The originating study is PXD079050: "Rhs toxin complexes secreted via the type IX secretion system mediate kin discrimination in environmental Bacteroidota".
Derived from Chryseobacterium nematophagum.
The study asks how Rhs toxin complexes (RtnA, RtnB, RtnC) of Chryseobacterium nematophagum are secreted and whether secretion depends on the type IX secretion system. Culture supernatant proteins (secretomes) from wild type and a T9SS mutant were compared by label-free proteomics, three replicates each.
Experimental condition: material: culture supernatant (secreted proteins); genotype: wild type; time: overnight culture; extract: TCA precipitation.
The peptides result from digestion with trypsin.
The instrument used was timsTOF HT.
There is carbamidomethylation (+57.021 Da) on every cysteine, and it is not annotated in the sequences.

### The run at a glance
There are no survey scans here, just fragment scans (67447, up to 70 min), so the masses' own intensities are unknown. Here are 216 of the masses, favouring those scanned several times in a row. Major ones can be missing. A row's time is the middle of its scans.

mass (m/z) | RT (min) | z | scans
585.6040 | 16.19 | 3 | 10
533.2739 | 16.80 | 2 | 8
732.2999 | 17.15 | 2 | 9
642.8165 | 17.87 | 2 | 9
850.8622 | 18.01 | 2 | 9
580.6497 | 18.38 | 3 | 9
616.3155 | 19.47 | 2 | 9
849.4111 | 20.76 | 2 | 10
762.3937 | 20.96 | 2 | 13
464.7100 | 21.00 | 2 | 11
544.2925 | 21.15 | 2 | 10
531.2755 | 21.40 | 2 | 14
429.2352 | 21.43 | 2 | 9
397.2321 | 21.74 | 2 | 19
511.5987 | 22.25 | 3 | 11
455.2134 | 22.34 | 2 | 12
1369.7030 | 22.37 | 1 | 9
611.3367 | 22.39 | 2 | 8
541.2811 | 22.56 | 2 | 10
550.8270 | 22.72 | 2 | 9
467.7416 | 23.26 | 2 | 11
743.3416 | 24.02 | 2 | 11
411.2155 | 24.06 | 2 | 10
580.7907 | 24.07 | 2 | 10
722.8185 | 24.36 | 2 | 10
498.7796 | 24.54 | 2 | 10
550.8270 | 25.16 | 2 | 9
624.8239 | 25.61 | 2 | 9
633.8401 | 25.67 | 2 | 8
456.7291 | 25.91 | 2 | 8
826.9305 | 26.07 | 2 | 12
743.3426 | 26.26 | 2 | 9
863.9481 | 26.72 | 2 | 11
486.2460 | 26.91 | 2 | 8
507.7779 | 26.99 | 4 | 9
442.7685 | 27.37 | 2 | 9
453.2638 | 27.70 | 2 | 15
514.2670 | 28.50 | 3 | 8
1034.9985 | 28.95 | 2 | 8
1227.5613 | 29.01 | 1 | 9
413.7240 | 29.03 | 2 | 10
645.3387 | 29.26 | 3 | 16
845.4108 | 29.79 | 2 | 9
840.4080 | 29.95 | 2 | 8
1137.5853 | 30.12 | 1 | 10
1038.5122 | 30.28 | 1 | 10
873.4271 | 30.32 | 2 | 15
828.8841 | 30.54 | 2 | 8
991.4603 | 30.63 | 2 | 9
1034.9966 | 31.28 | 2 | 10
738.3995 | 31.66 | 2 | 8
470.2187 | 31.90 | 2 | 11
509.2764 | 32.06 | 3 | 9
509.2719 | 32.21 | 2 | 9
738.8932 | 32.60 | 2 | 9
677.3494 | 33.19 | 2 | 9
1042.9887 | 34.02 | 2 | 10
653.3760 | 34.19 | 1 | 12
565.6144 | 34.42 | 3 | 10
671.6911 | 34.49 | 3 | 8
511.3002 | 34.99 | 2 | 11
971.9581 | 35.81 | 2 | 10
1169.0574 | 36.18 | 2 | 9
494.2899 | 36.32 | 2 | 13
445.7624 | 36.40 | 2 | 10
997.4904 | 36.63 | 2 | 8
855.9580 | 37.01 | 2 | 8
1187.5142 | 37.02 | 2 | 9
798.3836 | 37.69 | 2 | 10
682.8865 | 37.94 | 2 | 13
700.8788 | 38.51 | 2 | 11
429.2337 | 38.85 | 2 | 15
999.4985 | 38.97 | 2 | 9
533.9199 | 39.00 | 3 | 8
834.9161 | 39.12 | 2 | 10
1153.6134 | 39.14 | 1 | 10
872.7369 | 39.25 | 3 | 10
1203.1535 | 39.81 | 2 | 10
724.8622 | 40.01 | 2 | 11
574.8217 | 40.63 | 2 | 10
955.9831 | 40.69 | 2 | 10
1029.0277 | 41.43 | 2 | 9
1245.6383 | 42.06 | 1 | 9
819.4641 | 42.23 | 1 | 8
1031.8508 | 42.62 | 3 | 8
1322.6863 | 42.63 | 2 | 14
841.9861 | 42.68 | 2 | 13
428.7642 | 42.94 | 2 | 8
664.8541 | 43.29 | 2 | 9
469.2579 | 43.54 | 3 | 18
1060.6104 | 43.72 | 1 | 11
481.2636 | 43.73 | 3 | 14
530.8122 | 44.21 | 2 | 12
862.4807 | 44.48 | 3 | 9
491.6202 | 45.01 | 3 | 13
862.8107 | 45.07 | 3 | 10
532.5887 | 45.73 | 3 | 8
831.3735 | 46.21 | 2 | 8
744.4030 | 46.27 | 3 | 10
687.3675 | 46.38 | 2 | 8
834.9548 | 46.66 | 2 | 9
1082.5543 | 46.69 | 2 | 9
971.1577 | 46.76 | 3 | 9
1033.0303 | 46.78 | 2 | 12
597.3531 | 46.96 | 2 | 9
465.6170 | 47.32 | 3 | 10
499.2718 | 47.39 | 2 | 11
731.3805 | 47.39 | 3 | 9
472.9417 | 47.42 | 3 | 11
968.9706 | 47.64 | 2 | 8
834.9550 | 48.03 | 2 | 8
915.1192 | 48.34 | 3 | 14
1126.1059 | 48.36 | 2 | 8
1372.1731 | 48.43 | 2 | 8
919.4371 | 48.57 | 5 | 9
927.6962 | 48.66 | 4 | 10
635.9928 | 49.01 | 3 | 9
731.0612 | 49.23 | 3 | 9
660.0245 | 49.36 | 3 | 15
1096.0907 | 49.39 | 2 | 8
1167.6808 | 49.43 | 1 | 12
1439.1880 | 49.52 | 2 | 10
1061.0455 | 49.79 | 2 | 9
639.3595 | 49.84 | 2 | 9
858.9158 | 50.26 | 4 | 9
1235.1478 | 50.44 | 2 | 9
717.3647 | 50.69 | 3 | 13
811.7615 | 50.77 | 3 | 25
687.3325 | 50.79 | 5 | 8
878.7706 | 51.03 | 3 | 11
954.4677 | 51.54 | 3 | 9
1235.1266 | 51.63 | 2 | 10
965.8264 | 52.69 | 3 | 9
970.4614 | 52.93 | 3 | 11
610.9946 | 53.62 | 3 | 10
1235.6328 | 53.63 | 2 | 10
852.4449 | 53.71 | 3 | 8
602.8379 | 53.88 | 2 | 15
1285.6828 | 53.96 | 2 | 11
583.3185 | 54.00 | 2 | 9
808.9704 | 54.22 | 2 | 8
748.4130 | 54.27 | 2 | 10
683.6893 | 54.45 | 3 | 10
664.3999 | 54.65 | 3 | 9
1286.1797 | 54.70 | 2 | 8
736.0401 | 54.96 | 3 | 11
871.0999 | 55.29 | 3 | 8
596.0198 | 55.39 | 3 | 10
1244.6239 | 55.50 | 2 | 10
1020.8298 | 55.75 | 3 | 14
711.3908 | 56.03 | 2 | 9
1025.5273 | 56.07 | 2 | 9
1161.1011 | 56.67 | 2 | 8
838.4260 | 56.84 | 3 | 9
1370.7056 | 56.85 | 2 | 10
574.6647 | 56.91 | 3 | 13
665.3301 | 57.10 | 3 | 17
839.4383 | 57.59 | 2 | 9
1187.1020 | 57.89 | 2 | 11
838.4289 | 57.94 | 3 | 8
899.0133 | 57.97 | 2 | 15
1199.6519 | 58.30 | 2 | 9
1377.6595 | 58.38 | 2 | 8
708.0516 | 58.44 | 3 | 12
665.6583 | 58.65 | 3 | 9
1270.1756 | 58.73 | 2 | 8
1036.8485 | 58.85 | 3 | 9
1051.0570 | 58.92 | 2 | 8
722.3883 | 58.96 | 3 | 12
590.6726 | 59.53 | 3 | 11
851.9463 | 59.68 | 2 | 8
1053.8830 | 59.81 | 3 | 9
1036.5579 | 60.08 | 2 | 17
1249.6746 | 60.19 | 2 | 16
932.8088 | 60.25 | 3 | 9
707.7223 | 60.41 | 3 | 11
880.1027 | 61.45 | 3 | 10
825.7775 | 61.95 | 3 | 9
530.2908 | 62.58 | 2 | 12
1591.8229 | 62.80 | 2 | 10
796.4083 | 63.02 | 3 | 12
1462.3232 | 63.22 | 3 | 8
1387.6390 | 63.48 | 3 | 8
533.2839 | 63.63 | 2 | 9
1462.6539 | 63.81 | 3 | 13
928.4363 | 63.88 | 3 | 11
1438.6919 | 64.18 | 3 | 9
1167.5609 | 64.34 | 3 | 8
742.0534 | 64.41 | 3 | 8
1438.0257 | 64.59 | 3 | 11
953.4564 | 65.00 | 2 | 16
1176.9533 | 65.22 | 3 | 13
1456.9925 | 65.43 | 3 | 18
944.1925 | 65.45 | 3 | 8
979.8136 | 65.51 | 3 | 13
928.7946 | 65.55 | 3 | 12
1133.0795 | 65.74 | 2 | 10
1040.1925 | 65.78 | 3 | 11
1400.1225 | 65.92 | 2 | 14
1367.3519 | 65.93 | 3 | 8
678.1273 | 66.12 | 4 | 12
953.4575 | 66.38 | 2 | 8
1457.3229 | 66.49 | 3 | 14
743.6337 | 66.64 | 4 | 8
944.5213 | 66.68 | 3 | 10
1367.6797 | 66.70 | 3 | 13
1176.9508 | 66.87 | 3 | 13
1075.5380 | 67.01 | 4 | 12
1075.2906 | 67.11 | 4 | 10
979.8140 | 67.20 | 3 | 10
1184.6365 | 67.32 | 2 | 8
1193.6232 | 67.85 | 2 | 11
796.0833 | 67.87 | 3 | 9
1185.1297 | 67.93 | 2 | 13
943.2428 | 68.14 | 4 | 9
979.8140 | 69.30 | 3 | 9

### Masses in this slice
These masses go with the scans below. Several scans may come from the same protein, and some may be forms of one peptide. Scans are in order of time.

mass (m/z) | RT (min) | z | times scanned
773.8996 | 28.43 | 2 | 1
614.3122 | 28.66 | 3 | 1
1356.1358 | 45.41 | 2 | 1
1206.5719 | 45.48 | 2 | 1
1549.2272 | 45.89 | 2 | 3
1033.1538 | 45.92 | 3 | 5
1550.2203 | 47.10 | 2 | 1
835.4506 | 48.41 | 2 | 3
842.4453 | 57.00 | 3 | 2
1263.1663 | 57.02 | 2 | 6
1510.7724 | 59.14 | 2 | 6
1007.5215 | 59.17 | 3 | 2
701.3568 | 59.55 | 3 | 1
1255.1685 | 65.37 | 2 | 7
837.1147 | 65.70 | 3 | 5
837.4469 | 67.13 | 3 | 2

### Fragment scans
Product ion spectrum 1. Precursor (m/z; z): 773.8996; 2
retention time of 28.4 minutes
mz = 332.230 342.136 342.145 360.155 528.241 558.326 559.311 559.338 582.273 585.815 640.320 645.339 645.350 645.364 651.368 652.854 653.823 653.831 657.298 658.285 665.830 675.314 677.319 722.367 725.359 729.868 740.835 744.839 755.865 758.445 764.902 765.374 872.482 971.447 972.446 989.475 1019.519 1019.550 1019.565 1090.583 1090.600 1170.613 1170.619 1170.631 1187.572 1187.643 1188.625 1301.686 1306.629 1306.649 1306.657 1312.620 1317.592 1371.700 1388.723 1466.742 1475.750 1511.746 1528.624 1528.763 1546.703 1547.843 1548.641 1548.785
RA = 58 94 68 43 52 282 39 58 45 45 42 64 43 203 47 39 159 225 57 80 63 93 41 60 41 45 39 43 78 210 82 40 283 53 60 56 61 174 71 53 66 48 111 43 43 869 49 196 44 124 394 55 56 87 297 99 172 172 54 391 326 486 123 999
Proposed peptides:
1) ASSNPAFNLSPEKGK	very strong, 99%
Source protein: Uncharacterized protein (D1632_06710, A0A3M7LAU8)
Matched peaks: 332.230 y3, 342.145 b4-H2O, 360.155 b4, 528.241 b6, 558.326 y5, 585.815 y11-NH3^2+, 645.350 y6, 657.298 b7-H2O, 658.285 b7-NH3, 675.314 b7, 729.868 y14-NH3^2+, 758.445 y7, 764.902 parent-H2O^2+, 765.374 parent-NH3^2+, 872.482 y8, 971.447 b10-H2O, 972.446 b10-NH3, 989.475 b10, 1019.550 y9, 1090.583 y10, 1170.613 y11-NH3, 1187.643 y11, 1301.686 y12, 1371.700 y13-NH3, 1388.723 y13, 1475.750 y14

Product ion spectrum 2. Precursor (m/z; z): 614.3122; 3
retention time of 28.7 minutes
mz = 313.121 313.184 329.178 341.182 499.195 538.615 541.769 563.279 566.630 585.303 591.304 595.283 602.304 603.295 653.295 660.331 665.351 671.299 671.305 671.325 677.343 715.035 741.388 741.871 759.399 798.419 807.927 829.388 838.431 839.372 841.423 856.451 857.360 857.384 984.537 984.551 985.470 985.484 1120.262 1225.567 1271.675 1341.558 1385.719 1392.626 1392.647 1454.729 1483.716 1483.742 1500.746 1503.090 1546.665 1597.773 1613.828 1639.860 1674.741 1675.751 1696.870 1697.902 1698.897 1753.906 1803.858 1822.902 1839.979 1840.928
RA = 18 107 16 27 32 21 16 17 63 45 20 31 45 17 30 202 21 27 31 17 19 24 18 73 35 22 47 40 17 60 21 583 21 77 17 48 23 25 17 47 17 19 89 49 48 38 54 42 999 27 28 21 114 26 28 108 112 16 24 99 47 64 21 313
Proposed peptides:
1) SGTIN[Ammonia-loss]GGTWKPVGGSGASPK	moderate, 75%
Source protein: Uncharacterized protein (D1632_06710, A0A3M7LAU8), if the peptide is right
Matched peaks: 313.184 y3-H2O, 341.182 b4-H2O, 541.769 b11^2+, 585.303 y7-H2O, 591.304 b12^2+, 653.295 b8-H2O, 660.331 y8, 671.299 b8, 741.388 y9-H2O, 741.871 y16^2+, 759.399 y9, 798.419 y17^2+, 829.388 a9, 838.431 y10-H2O, 839.372 b9-H2O, 856.451 y10, 857.384 b9, 984.551 y11, 985.470 b10, 1271.675 y13, 1385.719 y15, 1597.773 b18, 1696.870 y18, 1753.906 y19, 1840.928 parent

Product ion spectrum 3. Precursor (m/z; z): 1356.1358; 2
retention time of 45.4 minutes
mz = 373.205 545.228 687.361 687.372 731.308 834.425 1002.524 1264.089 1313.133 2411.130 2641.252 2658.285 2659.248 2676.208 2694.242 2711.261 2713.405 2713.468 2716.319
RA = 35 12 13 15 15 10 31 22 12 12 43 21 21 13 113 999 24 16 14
Proposed peptides:
1) NANSSAANSSAFIDASSNPAFNLSPEK	weak, 60%
Source protein: Uncharacterized protein (D1632_06710, A0A3M7LAU8), if the peptide is right
Matched peaks: 373.205 y3, 545.228 b6, 687.372 y6, 834.425 y7, 1002.524 y9

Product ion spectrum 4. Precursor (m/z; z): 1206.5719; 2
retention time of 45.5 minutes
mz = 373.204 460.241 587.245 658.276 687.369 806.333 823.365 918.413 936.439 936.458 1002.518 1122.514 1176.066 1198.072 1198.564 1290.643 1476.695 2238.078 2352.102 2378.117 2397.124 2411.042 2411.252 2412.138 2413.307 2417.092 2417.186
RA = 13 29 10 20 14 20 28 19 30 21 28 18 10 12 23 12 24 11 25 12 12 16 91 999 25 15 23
Proposed peptides:
1) SSAANSSAFIDASSNPAFNLSPEK	strong, 90%
Source protein: Uncharacterized protein (D1632_06710, A0A3M7LAU8)
Matched peaks: 373.204 y3, 460.241 y4, 587.245 b7-H2O, 658.276 b8-H2O, 687.369 y6, 806.333 b9-NH3, 823.365 b9, 936.439 b10, 1002.518 y9, 1122.514 b12, 1198.072 parent-NH3^2+, 1198.564 parent-NH3^2+ iso1, 1290.643 y12, 1476.695 y14, 2238.078 y22, 2412.138 parent

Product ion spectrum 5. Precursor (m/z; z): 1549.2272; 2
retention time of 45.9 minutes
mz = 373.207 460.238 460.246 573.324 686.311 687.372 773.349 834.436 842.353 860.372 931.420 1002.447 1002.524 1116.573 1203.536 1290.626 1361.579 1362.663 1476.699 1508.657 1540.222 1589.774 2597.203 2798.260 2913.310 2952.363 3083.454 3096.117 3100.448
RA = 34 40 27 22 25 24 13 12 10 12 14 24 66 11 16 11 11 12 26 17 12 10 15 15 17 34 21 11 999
Against scan 4, the neutral mass is about 685.31 Da heavier. The peaks in common include that scan's y3, y4, y6, y9, y12 and y14. Moved by the same mass: scan 4's b9 to 1508.657 (b16 here).
Proposed peptides:
1) IADSNANSSAANSSAFIDASSNPAFNLSPEK	very strong, 99%
Source protein: Uncharacterized protein (D1632_06710, A0A3M7LAU8)
Matched peaks: 373.207 y3, 460.238 y4, 573.324 y5, 686.311 b7, 687.372 y6, 773.349 b8, 834.436 y7, 842.353 b9-H2O, 860.372 b9, 931.420 b10, 1002.447 b11, 1002.524 y9, 1116.573 y10, 1203.536 b13, 1290.626 y12, 1361.579 b15, 1476.699 y14, 1508.657 b16, 1540.222 parent-H2O^2+, 1589.774 y15, 2597.203 y26, 2798.260 y28, 2913.310 y29

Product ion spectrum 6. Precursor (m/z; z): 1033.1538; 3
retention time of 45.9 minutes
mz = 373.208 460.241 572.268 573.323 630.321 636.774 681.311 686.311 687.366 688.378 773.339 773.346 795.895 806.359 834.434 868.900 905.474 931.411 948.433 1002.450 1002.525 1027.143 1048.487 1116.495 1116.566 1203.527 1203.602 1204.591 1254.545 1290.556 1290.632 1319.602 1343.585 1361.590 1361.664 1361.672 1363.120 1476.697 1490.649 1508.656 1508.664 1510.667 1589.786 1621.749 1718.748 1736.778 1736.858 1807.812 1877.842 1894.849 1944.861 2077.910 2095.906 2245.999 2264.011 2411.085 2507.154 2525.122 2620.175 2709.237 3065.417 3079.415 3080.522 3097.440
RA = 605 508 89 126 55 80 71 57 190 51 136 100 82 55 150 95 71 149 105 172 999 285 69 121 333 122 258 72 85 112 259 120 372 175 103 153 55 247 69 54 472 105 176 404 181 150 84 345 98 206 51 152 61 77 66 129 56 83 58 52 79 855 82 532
The same neutral mass as scan 5, at another charge and at about the same time. Shared peaks include scan 5's y5, y6, y7, y9, y10, y12, y14 and y15.
Proposed peptides:
1) IADSNANSSAANSSAFIDASSNPAFNLSPEK	very strong, 99%
Source protein: Uncharacterized protein (D1632_06710, A0A3M7LAU8)
Matched peaks: 373.208 y3, 460.241 y4, 572.268 b6, 573.323 y5, 630.321 int PAFNLS, 686.311 b7, 687.366 y6, 773.339 b8, 834.434 y7, 905.474 y8, 931.411 b10, 1002.450 b11, 1002.525 y9, 1027.143 parent-H2O^3+, 1116.495 b12, 1116.566 y10, 1203.527 b13, 1203.602 y11, 1290.556 b14, 1290.632 y12, 1343.585 b15-H2O, 1361.590 b15, 1361.672 y13, 1476.697 y14, 1490.649 b16-H2O, 1508.664 b16, 1589.786 y15, 1621.749 b17, 1718.748 b18-H2O, 1736.778 b18, 1736.858 y16, 1807.812 b19, 1894.849 b20, 2077.910 b22-H2O, 2095.906 b22, 2245.999 b24-H2O, 2264.011 b24, 2411.085 b25, 2525.122 b26, 2620.175 b27-H2O, 3097.440 parent

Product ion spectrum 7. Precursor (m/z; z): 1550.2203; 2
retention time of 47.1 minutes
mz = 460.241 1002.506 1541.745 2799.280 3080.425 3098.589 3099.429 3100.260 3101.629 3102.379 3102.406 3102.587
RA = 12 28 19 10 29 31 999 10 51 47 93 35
Proposed peptides:
1) IADSN[Deamidated]ANSSAANSSAFIDASSNPAFNLSPEK as its M+1 isotope	weak, 40%
2) IADSNANSSAANSSAFIDASSN[Deamidated]PAFNLSPEK as its M+1 isotope	very weak, 15%
Source protein: Uncharacterized protein (D1632_06710, A0A3M7LAU8), if the peptide is right
Matched peaks (best match): 460.241 y4, 1002.506 y9, 2799.280 y28

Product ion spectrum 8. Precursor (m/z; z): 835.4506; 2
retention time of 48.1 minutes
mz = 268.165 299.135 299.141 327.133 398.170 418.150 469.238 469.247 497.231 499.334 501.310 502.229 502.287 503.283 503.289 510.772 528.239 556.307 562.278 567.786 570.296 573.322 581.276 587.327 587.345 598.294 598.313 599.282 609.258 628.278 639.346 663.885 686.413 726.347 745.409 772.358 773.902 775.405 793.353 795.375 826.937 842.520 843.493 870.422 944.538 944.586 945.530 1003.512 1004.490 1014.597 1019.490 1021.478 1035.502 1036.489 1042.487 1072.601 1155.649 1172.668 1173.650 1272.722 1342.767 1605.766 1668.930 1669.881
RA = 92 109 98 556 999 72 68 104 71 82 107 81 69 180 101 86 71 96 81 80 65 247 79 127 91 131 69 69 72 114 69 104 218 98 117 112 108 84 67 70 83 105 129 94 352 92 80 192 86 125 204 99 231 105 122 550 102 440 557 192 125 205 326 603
Proposed peptides: none found
Some peaks fit a peptide that may have been co-isolated: YYAVTGATGVLAQLNK (2+, m/z 834.95): 327.133 b2, 398.170 b3, 726.347 b7, 1014.597 y10, 1172.668 y12, 1342.767 y14

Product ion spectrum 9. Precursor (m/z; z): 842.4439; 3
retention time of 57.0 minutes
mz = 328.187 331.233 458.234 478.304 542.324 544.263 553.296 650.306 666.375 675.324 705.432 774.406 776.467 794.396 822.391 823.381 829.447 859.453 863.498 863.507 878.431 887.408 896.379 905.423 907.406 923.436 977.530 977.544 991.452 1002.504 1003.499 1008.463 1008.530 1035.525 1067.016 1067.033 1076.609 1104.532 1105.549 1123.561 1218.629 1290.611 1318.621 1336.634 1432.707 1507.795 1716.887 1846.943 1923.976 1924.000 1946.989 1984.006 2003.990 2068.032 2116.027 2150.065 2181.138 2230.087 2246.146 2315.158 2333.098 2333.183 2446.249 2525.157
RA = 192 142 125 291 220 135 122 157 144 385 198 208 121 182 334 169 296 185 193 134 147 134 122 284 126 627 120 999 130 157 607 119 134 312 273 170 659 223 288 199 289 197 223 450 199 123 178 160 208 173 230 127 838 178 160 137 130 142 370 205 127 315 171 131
Proposed peptides:
1) VDILTTETM[Oxidation]TNTLVNSAQVFAIK	strong, 90%
Source protein: Uncharacterized protein (D1632_06710, A0A3M7LAU8)
Matched peaks: 328.187 b3, 331.233 y3, 478.304 y4, 542.324 b5, 705.432 y6, 776.467 y7, 863.498 y8, 977.544 y9, 1076.609 y10, 1318.621 b12-H2O, 1336.634 b12, 1984.006 y18, 2068.032 y19-NH3
Probably mixed in: FREAGNFTISLEGTEGLFSNGQAIYLYDKK (4+, m/z 842.92): 553.296 y4, 675.324 b6, 822.391 b7, 829.447 y6, 923.436 b8, 1123.561 b10, 1716.887 y15, 1946.989 y17, 2246.146 y20, 2333.183 y21, 2446.249 y22

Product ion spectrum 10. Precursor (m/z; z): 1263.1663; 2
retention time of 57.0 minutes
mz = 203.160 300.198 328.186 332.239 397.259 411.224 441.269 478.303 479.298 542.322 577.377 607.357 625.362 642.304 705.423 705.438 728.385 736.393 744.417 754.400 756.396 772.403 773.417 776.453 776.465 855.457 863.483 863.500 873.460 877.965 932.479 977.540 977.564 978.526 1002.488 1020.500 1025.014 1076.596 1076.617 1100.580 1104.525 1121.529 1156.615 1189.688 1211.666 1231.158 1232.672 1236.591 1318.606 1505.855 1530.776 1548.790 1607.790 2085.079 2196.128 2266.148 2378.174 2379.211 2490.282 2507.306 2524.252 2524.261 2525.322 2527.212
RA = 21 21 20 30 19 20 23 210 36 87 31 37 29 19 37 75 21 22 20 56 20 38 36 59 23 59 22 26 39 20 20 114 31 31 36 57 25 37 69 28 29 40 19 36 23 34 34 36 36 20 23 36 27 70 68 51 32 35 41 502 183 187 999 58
Same neutral mass as scan 9, in a different charge state and at about the same time. Shared peaks include scan 9's b3, b5, y4, y6, y7, y8, y9 and y10.
Proposed peptides:
1) VDILTTETM[Oxidation]TNTLVNSAQVFAIK	very strong, 99%
Source protein: Uncharacterized protein (D1632_06710, A0A3M7LAU8)
Matched peaks: 328.186 b3, 441.269 b4, 478.303 y4, 542.322 b5, 577.377 y5, 625.362 b6-H2O, 705.423 y6, 744.417 y14-H2O^2+, 754.400 b7-H2O, 772.403 b7, 776.465 y7, 855.457 b8-H2O, 863.500 y8, 873.460 b8, 977.540 y9, 1002.488 b9-H2O, 1020.500 b9, 1076.617 y10, 1121.529 b10, 1189.688 y11, 1231.158 parent-CH4SO^2+, 1318.606 b12-H2O, 1505.855 y14, 1530.776 b14-H2O, 1548.790 b14, 2085.079 y19, 2266.148 b21, 2379.211 b22, 2525.322 parent

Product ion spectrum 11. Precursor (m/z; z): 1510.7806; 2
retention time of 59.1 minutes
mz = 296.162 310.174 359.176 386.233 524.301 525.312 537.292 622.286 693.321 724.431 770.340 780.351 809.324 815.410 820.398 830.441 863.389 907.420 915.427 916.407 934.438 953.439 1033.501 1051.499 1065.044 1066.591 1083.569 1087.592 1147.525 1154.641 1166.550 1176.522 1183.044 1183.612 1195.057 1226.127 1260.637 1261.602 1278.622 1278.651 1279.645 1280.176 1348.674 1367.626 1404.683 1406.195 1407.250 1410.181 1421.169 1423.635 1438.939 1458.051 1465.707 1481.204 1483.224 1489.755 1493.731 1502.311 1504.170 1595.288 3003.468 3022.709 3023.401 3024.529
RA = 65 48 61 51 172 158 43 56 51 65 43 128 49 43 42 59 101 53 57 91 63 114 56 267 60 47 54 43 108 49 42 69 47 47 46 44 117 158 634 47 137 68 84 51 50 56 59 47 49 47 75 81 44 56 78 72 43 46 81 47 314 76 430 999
Proposed peptides:
1) GSFTATGASTAVNIPAPTGMTSLYSITIYK	strong, 90%
Source protein: Uncharacterized protein (D1632_06710, A0A3M7LAU8)
Matched peaks: 310.174 y2, 524.301 y4, 622.286 b7, 693.321 b8, 724.431 y6, 780.351 b9, 863.389 b10-H2O, 934.438 b11-H2O, 1033.501 b12-H2O, 1051.499 b12, 1087.592 y9, 1147.525 b13-H2O, 1260.637 b14-H2O, 1261.602 b14-NH3, 1278.622 b14

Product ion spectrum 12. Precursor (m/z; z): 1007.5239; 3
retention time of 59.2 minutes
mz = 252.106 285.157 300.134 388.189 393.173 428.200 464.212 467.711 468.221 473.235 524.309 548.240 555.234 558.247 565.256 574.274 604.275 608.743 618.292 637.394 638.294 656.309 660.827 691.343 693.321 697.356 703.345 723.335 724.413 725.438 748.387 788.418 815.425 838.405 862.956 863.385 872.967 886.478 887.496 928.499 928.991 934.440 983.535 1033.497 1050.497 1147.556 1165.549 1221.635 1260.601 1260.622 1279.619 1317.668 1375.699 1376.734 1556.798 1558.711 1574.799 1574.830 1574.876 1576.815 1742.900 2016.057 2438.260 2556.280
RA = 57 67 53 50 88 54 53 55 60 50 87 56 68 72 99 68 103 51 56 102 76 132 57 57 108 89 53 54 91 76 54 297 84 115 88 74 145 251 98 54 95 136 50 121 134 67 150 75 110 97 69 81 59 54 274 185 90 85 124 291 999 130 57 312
Proposed peptides:
1) GSFTATGASTAVNIPAPTGMTSLYSITIYK	strong, 90%
Source protein: Uncharacterized protein (D1632_06710, A0A3M7LAU8)
Matched peaks: 285.157 int AVN, 393.173 b4, 464.212 b5, 524.309 y4, 565.256 b6, 604.275 b7-H2O, 637.394 y5, 693.321 b8, 724.413 y6, 862.956 y16-H2O^2+, 863.385 b10-H2O, 887.496 y7, 928.499 y17^2+, 934.440 b11-H2O, 983.535 y8-NH3, 1033.497 b12-H2O, 1147.556 b13-H2O, 1165.549 b13, 1260.622 b14-H2O, 1375.699 b15, 1376.734 y12, 1556.798 y14-H2O, 1574.799 y14, 1742.900 y16, 2438.260 y24-H2O

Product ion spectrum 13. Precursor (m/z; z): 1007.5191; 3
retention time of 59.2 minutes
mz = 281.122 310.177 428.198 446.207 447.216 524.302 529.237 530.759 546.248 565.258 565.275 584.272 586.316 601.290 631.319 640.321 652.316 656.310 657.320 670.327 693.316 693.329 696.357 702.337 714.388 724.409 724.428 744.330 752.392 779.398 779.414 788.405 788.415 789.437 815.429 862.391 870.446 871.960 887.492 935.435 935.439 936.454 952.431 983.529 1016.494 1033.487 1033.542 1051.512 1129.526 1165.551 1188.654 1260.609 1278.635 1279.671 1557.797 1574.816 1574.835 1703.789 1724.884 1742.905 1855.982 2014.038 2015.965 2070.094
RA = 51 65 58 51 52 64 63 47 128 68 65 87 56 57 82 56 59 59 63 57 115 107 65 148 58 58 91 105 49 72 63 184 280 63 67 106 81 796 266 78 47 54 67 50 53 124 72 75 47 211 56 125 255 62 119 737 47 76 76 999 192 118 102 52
The same neutral mass as scan 11, at another charge and at about the same time. Recurring here: scan 11's b8, b12, b14, y2, y4 and y6.
Proposed peptides:
1) GSFTATGASTAVNIPAPTGMTSLYSITIYK	strong, 90%
Source protein: Uncharacterized protein (D1632_06710, A0A3M7LAU8)
Matched peaks: 310.177 y2, 446.207 b5-H2O, 524.302 y4, 565.258 b6, 586.316 y10-NH3^2+, 693.316 b8, 724.428 y6, 779.398 y14-NH3^2+, 870.446 y7-NH3, 871.960 y16^2+, 887.492 y7, 952.431 b11, 983.529 y8-NH3, 1033.487 b12-H2O, 1051.512 b12, 1165.551 b13, 1188.654 y10, 1260.609 b14-H2O, 1278.635 b14, 1557.797 y14-NH3, 1574.816 y14, 1724.884 y16-H2O, 1742.905 y16, 1855.982 y17

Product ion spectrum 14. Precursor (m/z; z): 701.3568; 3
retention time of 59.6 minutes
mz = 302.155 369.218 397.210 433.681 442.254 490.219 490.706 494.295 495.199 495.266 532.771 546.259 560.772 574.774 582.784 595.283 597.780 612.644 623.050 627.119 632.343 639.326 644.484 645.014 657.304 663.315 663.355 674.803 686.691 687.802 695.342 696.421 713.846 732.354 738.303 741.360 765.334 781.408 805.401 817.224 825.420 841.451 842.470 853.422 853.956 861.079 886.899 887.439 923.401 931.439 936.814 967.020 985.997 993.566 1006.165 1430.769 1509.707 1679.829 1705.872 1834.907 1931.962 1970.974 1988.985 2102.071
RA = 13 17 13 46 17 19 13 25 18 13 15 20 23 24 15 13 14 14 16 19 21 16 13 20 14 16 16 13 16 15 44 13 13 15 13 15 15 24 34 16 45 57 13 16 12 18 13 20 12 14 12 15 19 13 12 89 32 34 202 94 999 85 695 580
Proposed peptides:
1) IGPEGSMPHEIIEAFAYLK	very strong, 99%
Source protein: Fumarate hydratase class II (fumC, A0A3M7LEN2)
Matched peaks: 397.210 b4, 494.295 y4, 495.199 int MPHE, 574.774 b11^2+, 781.408 y13^2+, 841.451 y7, 853.422 y15^2+, 985.997 y18-H2O^2+, 1430.769 y12, 1679.829 b16, 1705.872 y15, 1834.907 y16, 1931.962 y17, 1970.974 y18-H2O, 1988.985 y18, 2102.071 parent

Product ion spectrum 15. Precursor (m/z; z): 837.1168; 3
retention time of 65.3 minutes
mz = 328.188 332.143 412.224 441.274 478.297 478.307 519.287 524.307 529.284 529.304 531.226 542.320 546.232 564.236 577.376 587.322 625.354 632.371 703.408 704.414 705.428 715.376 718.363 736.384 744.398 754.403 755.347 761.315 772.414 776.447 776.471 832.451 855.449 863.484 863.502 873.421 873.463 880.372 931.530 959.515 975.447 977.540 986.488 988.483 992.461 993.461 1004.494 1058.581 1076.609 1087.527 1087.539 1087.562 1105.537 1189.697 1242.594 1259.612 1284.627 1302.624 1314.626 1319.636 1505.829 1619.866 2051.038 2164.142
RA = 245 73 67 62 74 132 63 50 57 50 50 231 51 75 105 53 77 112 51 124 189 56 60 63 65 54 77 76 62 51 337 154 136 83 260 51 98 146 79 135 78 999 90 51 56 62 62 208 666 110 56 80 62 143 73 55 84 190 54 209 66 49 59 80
Compared with scan 9, the neutral mass is about 15.98 Da lighter. Shared peaks include scan 9's b3, b5, y4, y6, y7, y8, y9 and y10.
Proposed peptides:
1) VDILTTETMTNTLVNSAQVFAIK	very strong, 99%
Source protein: Uncharacterized protein (D1632_06710, A0A3M7LAU8)
Matched peaks: 328.188 b3, 441.274 b4, 478.307 y4, 524.307 b5-H2O, 542.320 b5, 577.376 y5, 625.354 b6-H2O, 705.428 y6, 754.403 b7-H2O, 772.414 b7, 776.471 y7, 855.449 b8-H2O, 863.502 y8, 873.463 b8, 959.515 y9-H2O, 977.540 y9, 986.488 b9-H2O, 1004.494 b9, 1058.581 y10-H2O, 1076.609 y10, 1087.539 b10-H2O, 1105.537 b10, 1189.697 y11, 1302.624 b12-H2O, 1505.829 y14, 1619.866 y15-NH3, 2051.038 y19-H2O, 2164.142 y20-H2O
Probably mixed in: MASILAGATTTAGSEITVEALSSVAR (3+, m/z 836.44): 519.287 y5, 587.322 b6, 632.371 y6, 703.408 y7, 832.451 y8, 931.530 y9

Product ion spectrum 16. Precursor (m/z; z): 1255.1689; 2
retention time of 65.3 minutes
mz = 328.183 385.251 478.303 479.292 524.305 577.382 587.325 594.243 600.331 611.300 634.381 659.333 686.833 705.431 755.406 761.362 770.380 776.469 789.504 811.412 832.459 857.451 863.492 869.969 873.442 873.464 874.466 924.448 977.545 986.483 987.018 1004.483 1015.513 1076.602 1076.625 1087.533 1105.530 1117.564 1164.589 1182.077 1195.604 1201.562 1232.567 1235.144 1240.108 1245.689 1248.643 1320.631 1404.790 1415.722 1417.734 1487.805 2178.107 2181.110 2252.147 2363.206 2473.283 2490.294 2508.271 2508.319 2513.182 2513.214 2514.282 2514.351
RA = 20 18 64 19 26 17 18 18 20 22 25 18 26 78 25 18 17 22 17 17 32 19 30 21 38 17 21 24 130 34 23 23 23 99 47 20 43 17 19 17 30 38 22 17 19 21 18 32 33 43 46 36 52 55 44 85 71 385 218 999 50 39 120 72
Same neutral mass as scan 15, at another charge and at about the same time. Recurring here: that scan's b10, y4, y5, y6, y7, y8, y9 and y10.
Proposed peptides:
1) VDILTTETMTNTLVNSAQVFAIK	very strong, 99%
Source protein: Uncharacterized protein (D1632_06710, A0A3M7LAU8)
Matched peaks: 328.183 b3, 478.303 y4, 524.305 b5-H2O, 577.382 y5, 705.431 y6, 776.469 y7, 863.492 y8, 873.464 b8, 977.545 y9, 986.483 b9-H2O, 1004.483 b9, 1076.602 y10, 1087.533 b10-H2O, 1105.530 b10, 1201.562 b11-H2O, 1320.631 b12, 1404.790 y13, 1415.722 b13-H2O, 1487.805 y14-H2O, 2363.206 b22

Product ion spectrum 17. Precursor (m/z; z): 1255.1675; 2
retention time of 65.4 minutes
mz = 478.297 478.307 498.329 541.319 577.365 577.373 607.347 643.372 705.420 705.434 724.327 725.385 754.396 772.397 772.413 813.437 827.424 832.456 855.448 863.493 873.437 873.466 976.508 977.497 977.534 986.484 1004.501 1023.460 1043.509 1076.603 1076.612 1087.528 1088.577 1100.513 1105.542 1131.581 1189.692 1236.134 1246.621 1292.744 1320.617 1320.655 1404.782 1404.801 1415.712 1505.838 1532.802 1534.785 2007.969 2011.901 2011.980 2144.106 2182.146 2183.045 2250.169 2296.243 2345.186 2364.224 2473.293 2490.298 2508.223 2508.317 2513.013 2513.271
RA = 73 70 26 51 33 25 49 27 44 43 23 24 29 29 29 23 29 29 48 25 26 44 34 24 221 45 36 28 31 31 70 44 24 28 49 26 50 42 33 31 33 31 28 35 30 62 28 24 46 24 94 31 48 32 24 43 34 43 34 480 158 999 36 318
The same precursor as scan 16 and at about the same time. The peaks in common include scan 16's b12, y4, y5, y6, y8, y9, y10 and y13.
Proposed peptides:
1) VDILTTETMTNTLVNSAQVFAIK	very strong, 99%
Source protein: Uncharacterized protein (D1632_06710, A0A3M7LAU8)
Matched peaks: 478.297 y4, 577.373 y5, 643.372 b6, 705.434 y6, 754.396 b7-H2O, 772.413 b7, 855.448 b8-H2O, 863.493 y8, 873.466 b8, 976.508 a9, 977.534 y9, 986.484 b9-H2O, 1004.501 b9, 1076.612 y10, 1087.528 b10-H2O, 1105.542 b10, 1189.692 y11, 1320.617 b12, 1404.782 y13, 1415.712 b13-H2O, 1505.838 y14, 1532.802 b14, 2182.146 y20, 2250.169 b21, 2345.186 b22-H2O

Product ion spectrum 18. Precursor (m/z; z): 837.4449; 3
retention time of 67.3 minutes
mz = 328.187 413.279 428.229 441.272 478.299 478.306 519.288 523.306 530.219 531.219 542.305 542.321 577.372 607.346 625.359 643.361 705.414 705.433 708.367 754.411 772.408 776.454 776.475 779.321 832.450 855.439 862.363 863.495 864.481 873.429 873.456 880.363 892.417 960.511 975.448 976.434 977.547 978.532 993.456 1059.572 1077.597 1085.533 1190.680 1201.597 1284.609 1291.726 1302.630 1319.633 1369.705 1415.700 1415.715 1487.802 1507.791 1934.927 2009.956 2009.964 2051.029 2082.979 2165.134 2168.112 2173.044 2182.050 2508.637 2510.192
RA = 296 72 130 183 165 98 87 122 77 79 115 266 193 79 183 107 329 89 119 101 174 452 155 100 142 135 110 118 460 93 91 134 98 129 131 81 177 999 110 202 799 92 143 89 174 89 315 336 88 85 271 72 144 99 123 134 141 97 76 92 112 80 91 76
Against scan 15, this peptide measures about 0.98 Da heavier. Recurring here: that scan's b5, b7, b8, y4, y5, y6, y7 and y8. Shifted by that mass: that scan's y9 to 978.532, y10 to 1077.597, y11 to 1190.680.
Proposed peptides:
1) VDILTTETMTNTLVN[Deamidated]SAQVFAIK	strong, 95%
Source protein: Uncharacterized protein (D1632_06710, A0A3M7LAU8)
Matched peaks: 328.187 b3, 413.279 a4, 441.272 b4, 478.299 y4, 542.321 b5, 577.372 y5, 625.359 b6-H2O, 643.361 b6, 705.433 y6, 754.411 b7-H2O, 772.408 b7, 776.475 y7, 855.439 b8-H2O, 863.495 y8, 873.456 b8, 960.511 y9-H2O, 978.532 y9, 1059.572 y10-H2O, 1077.597 y10, 1190.680 y11, 1201.597 b11-H2O, 1291.726 y12, 1302.630 b12-H2O, 1415.715 b13-H2O, 2165.134 y20-H2O

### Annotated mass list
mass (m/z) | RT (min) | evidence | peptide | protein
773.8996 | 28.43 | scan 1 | ASSNPAFNLSPEKGK | Uncharacterized protein (A0A3M7LAU8)
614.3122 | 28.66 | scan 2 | SGTIN[Ammonia-loss]GGTWKPVGGSGASPK (uncertain) | Uncharacterized protein (A0A3M7LAU8), if the peptide is right
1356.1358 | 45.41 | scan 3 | NANSSAANSSAFIDASSNPAFNLSPEK (uncertain) | Uncharacterized protein (A0A3M7LAU8), if the peptide is right
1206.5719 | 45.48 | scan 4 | SSAANSSAFIDASSNPAFNLSPEK | Uncharacterized protein (A0A3M7LAU8)
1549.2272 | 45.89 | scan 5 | IADSNANSSAANSSAFIDASSNPAFNLSPEK | Uncharacterized protein (A0A3M7LAU8)
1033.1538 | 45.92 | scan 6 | IADSNANSSAANSSAFIDASSNPAFNLSPEK | Uncharacterized protein (A0A3M7LAU8)
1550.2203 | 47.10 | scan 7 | IADSN[Deamidated]ANSSAANSSAFIDASSNPAFNLSPEK as its M+1 isotope (only a guess) | Uncharacterized protein (A0A3M7LAU8), if the peptide is right
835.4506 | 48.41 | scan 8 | not assigned | -
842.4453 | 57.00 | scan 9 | VDILTTETM[Oxidation]TNTLVNSAQVFAIK | Uncharacterized protein (A0A3M7LAU8)
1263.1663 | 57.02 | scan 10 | VDILTTETM[Oxidation]TNTLVNSAQVFAIK | Uncharacterized protein (A0A3M7LAU8)
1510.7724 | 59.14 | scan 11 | GSFTATGASTAVNIPAPTGMTSLYSITIYK | Uncharacterized protein (A0A3M7LAU8)
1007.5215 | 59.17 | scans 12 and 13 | GSFTATGASTAVNIPAPTGMTSLYSITIYK | Uncharacterized protein (A0A3M7LAU8)
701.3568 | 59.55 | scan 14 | IGPEGSMPHEIIEAFAYLK | fumC
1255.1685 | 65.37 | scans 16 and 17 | VDILTTETMTNTLVNSAQVFAIK | Uncharacterized protein (A0A3M7LAU8)
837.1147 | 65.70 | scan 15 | VDILTTETMTNTLVNSAQVFAIK | Uncharacterized protein (A0A3M7LAU8)
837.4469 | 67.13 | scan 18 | VDILTTETMTNTLVN[Deamidated]SAQVFAIK | Uncharacterized protein (A0A3M7LAU8)

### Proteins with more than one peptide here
- Scans 1, 4, 5, 6, 9, 10, 11, 12, 13, 15, 16, 17 and 18: 5 peptides of Uncharacterized protein (D1632_06710, A0A3M7LAU8). These scans cover residues 30-62 and 148-200 of its 247 residues. Scans 2, 3 and 7 may belong here too.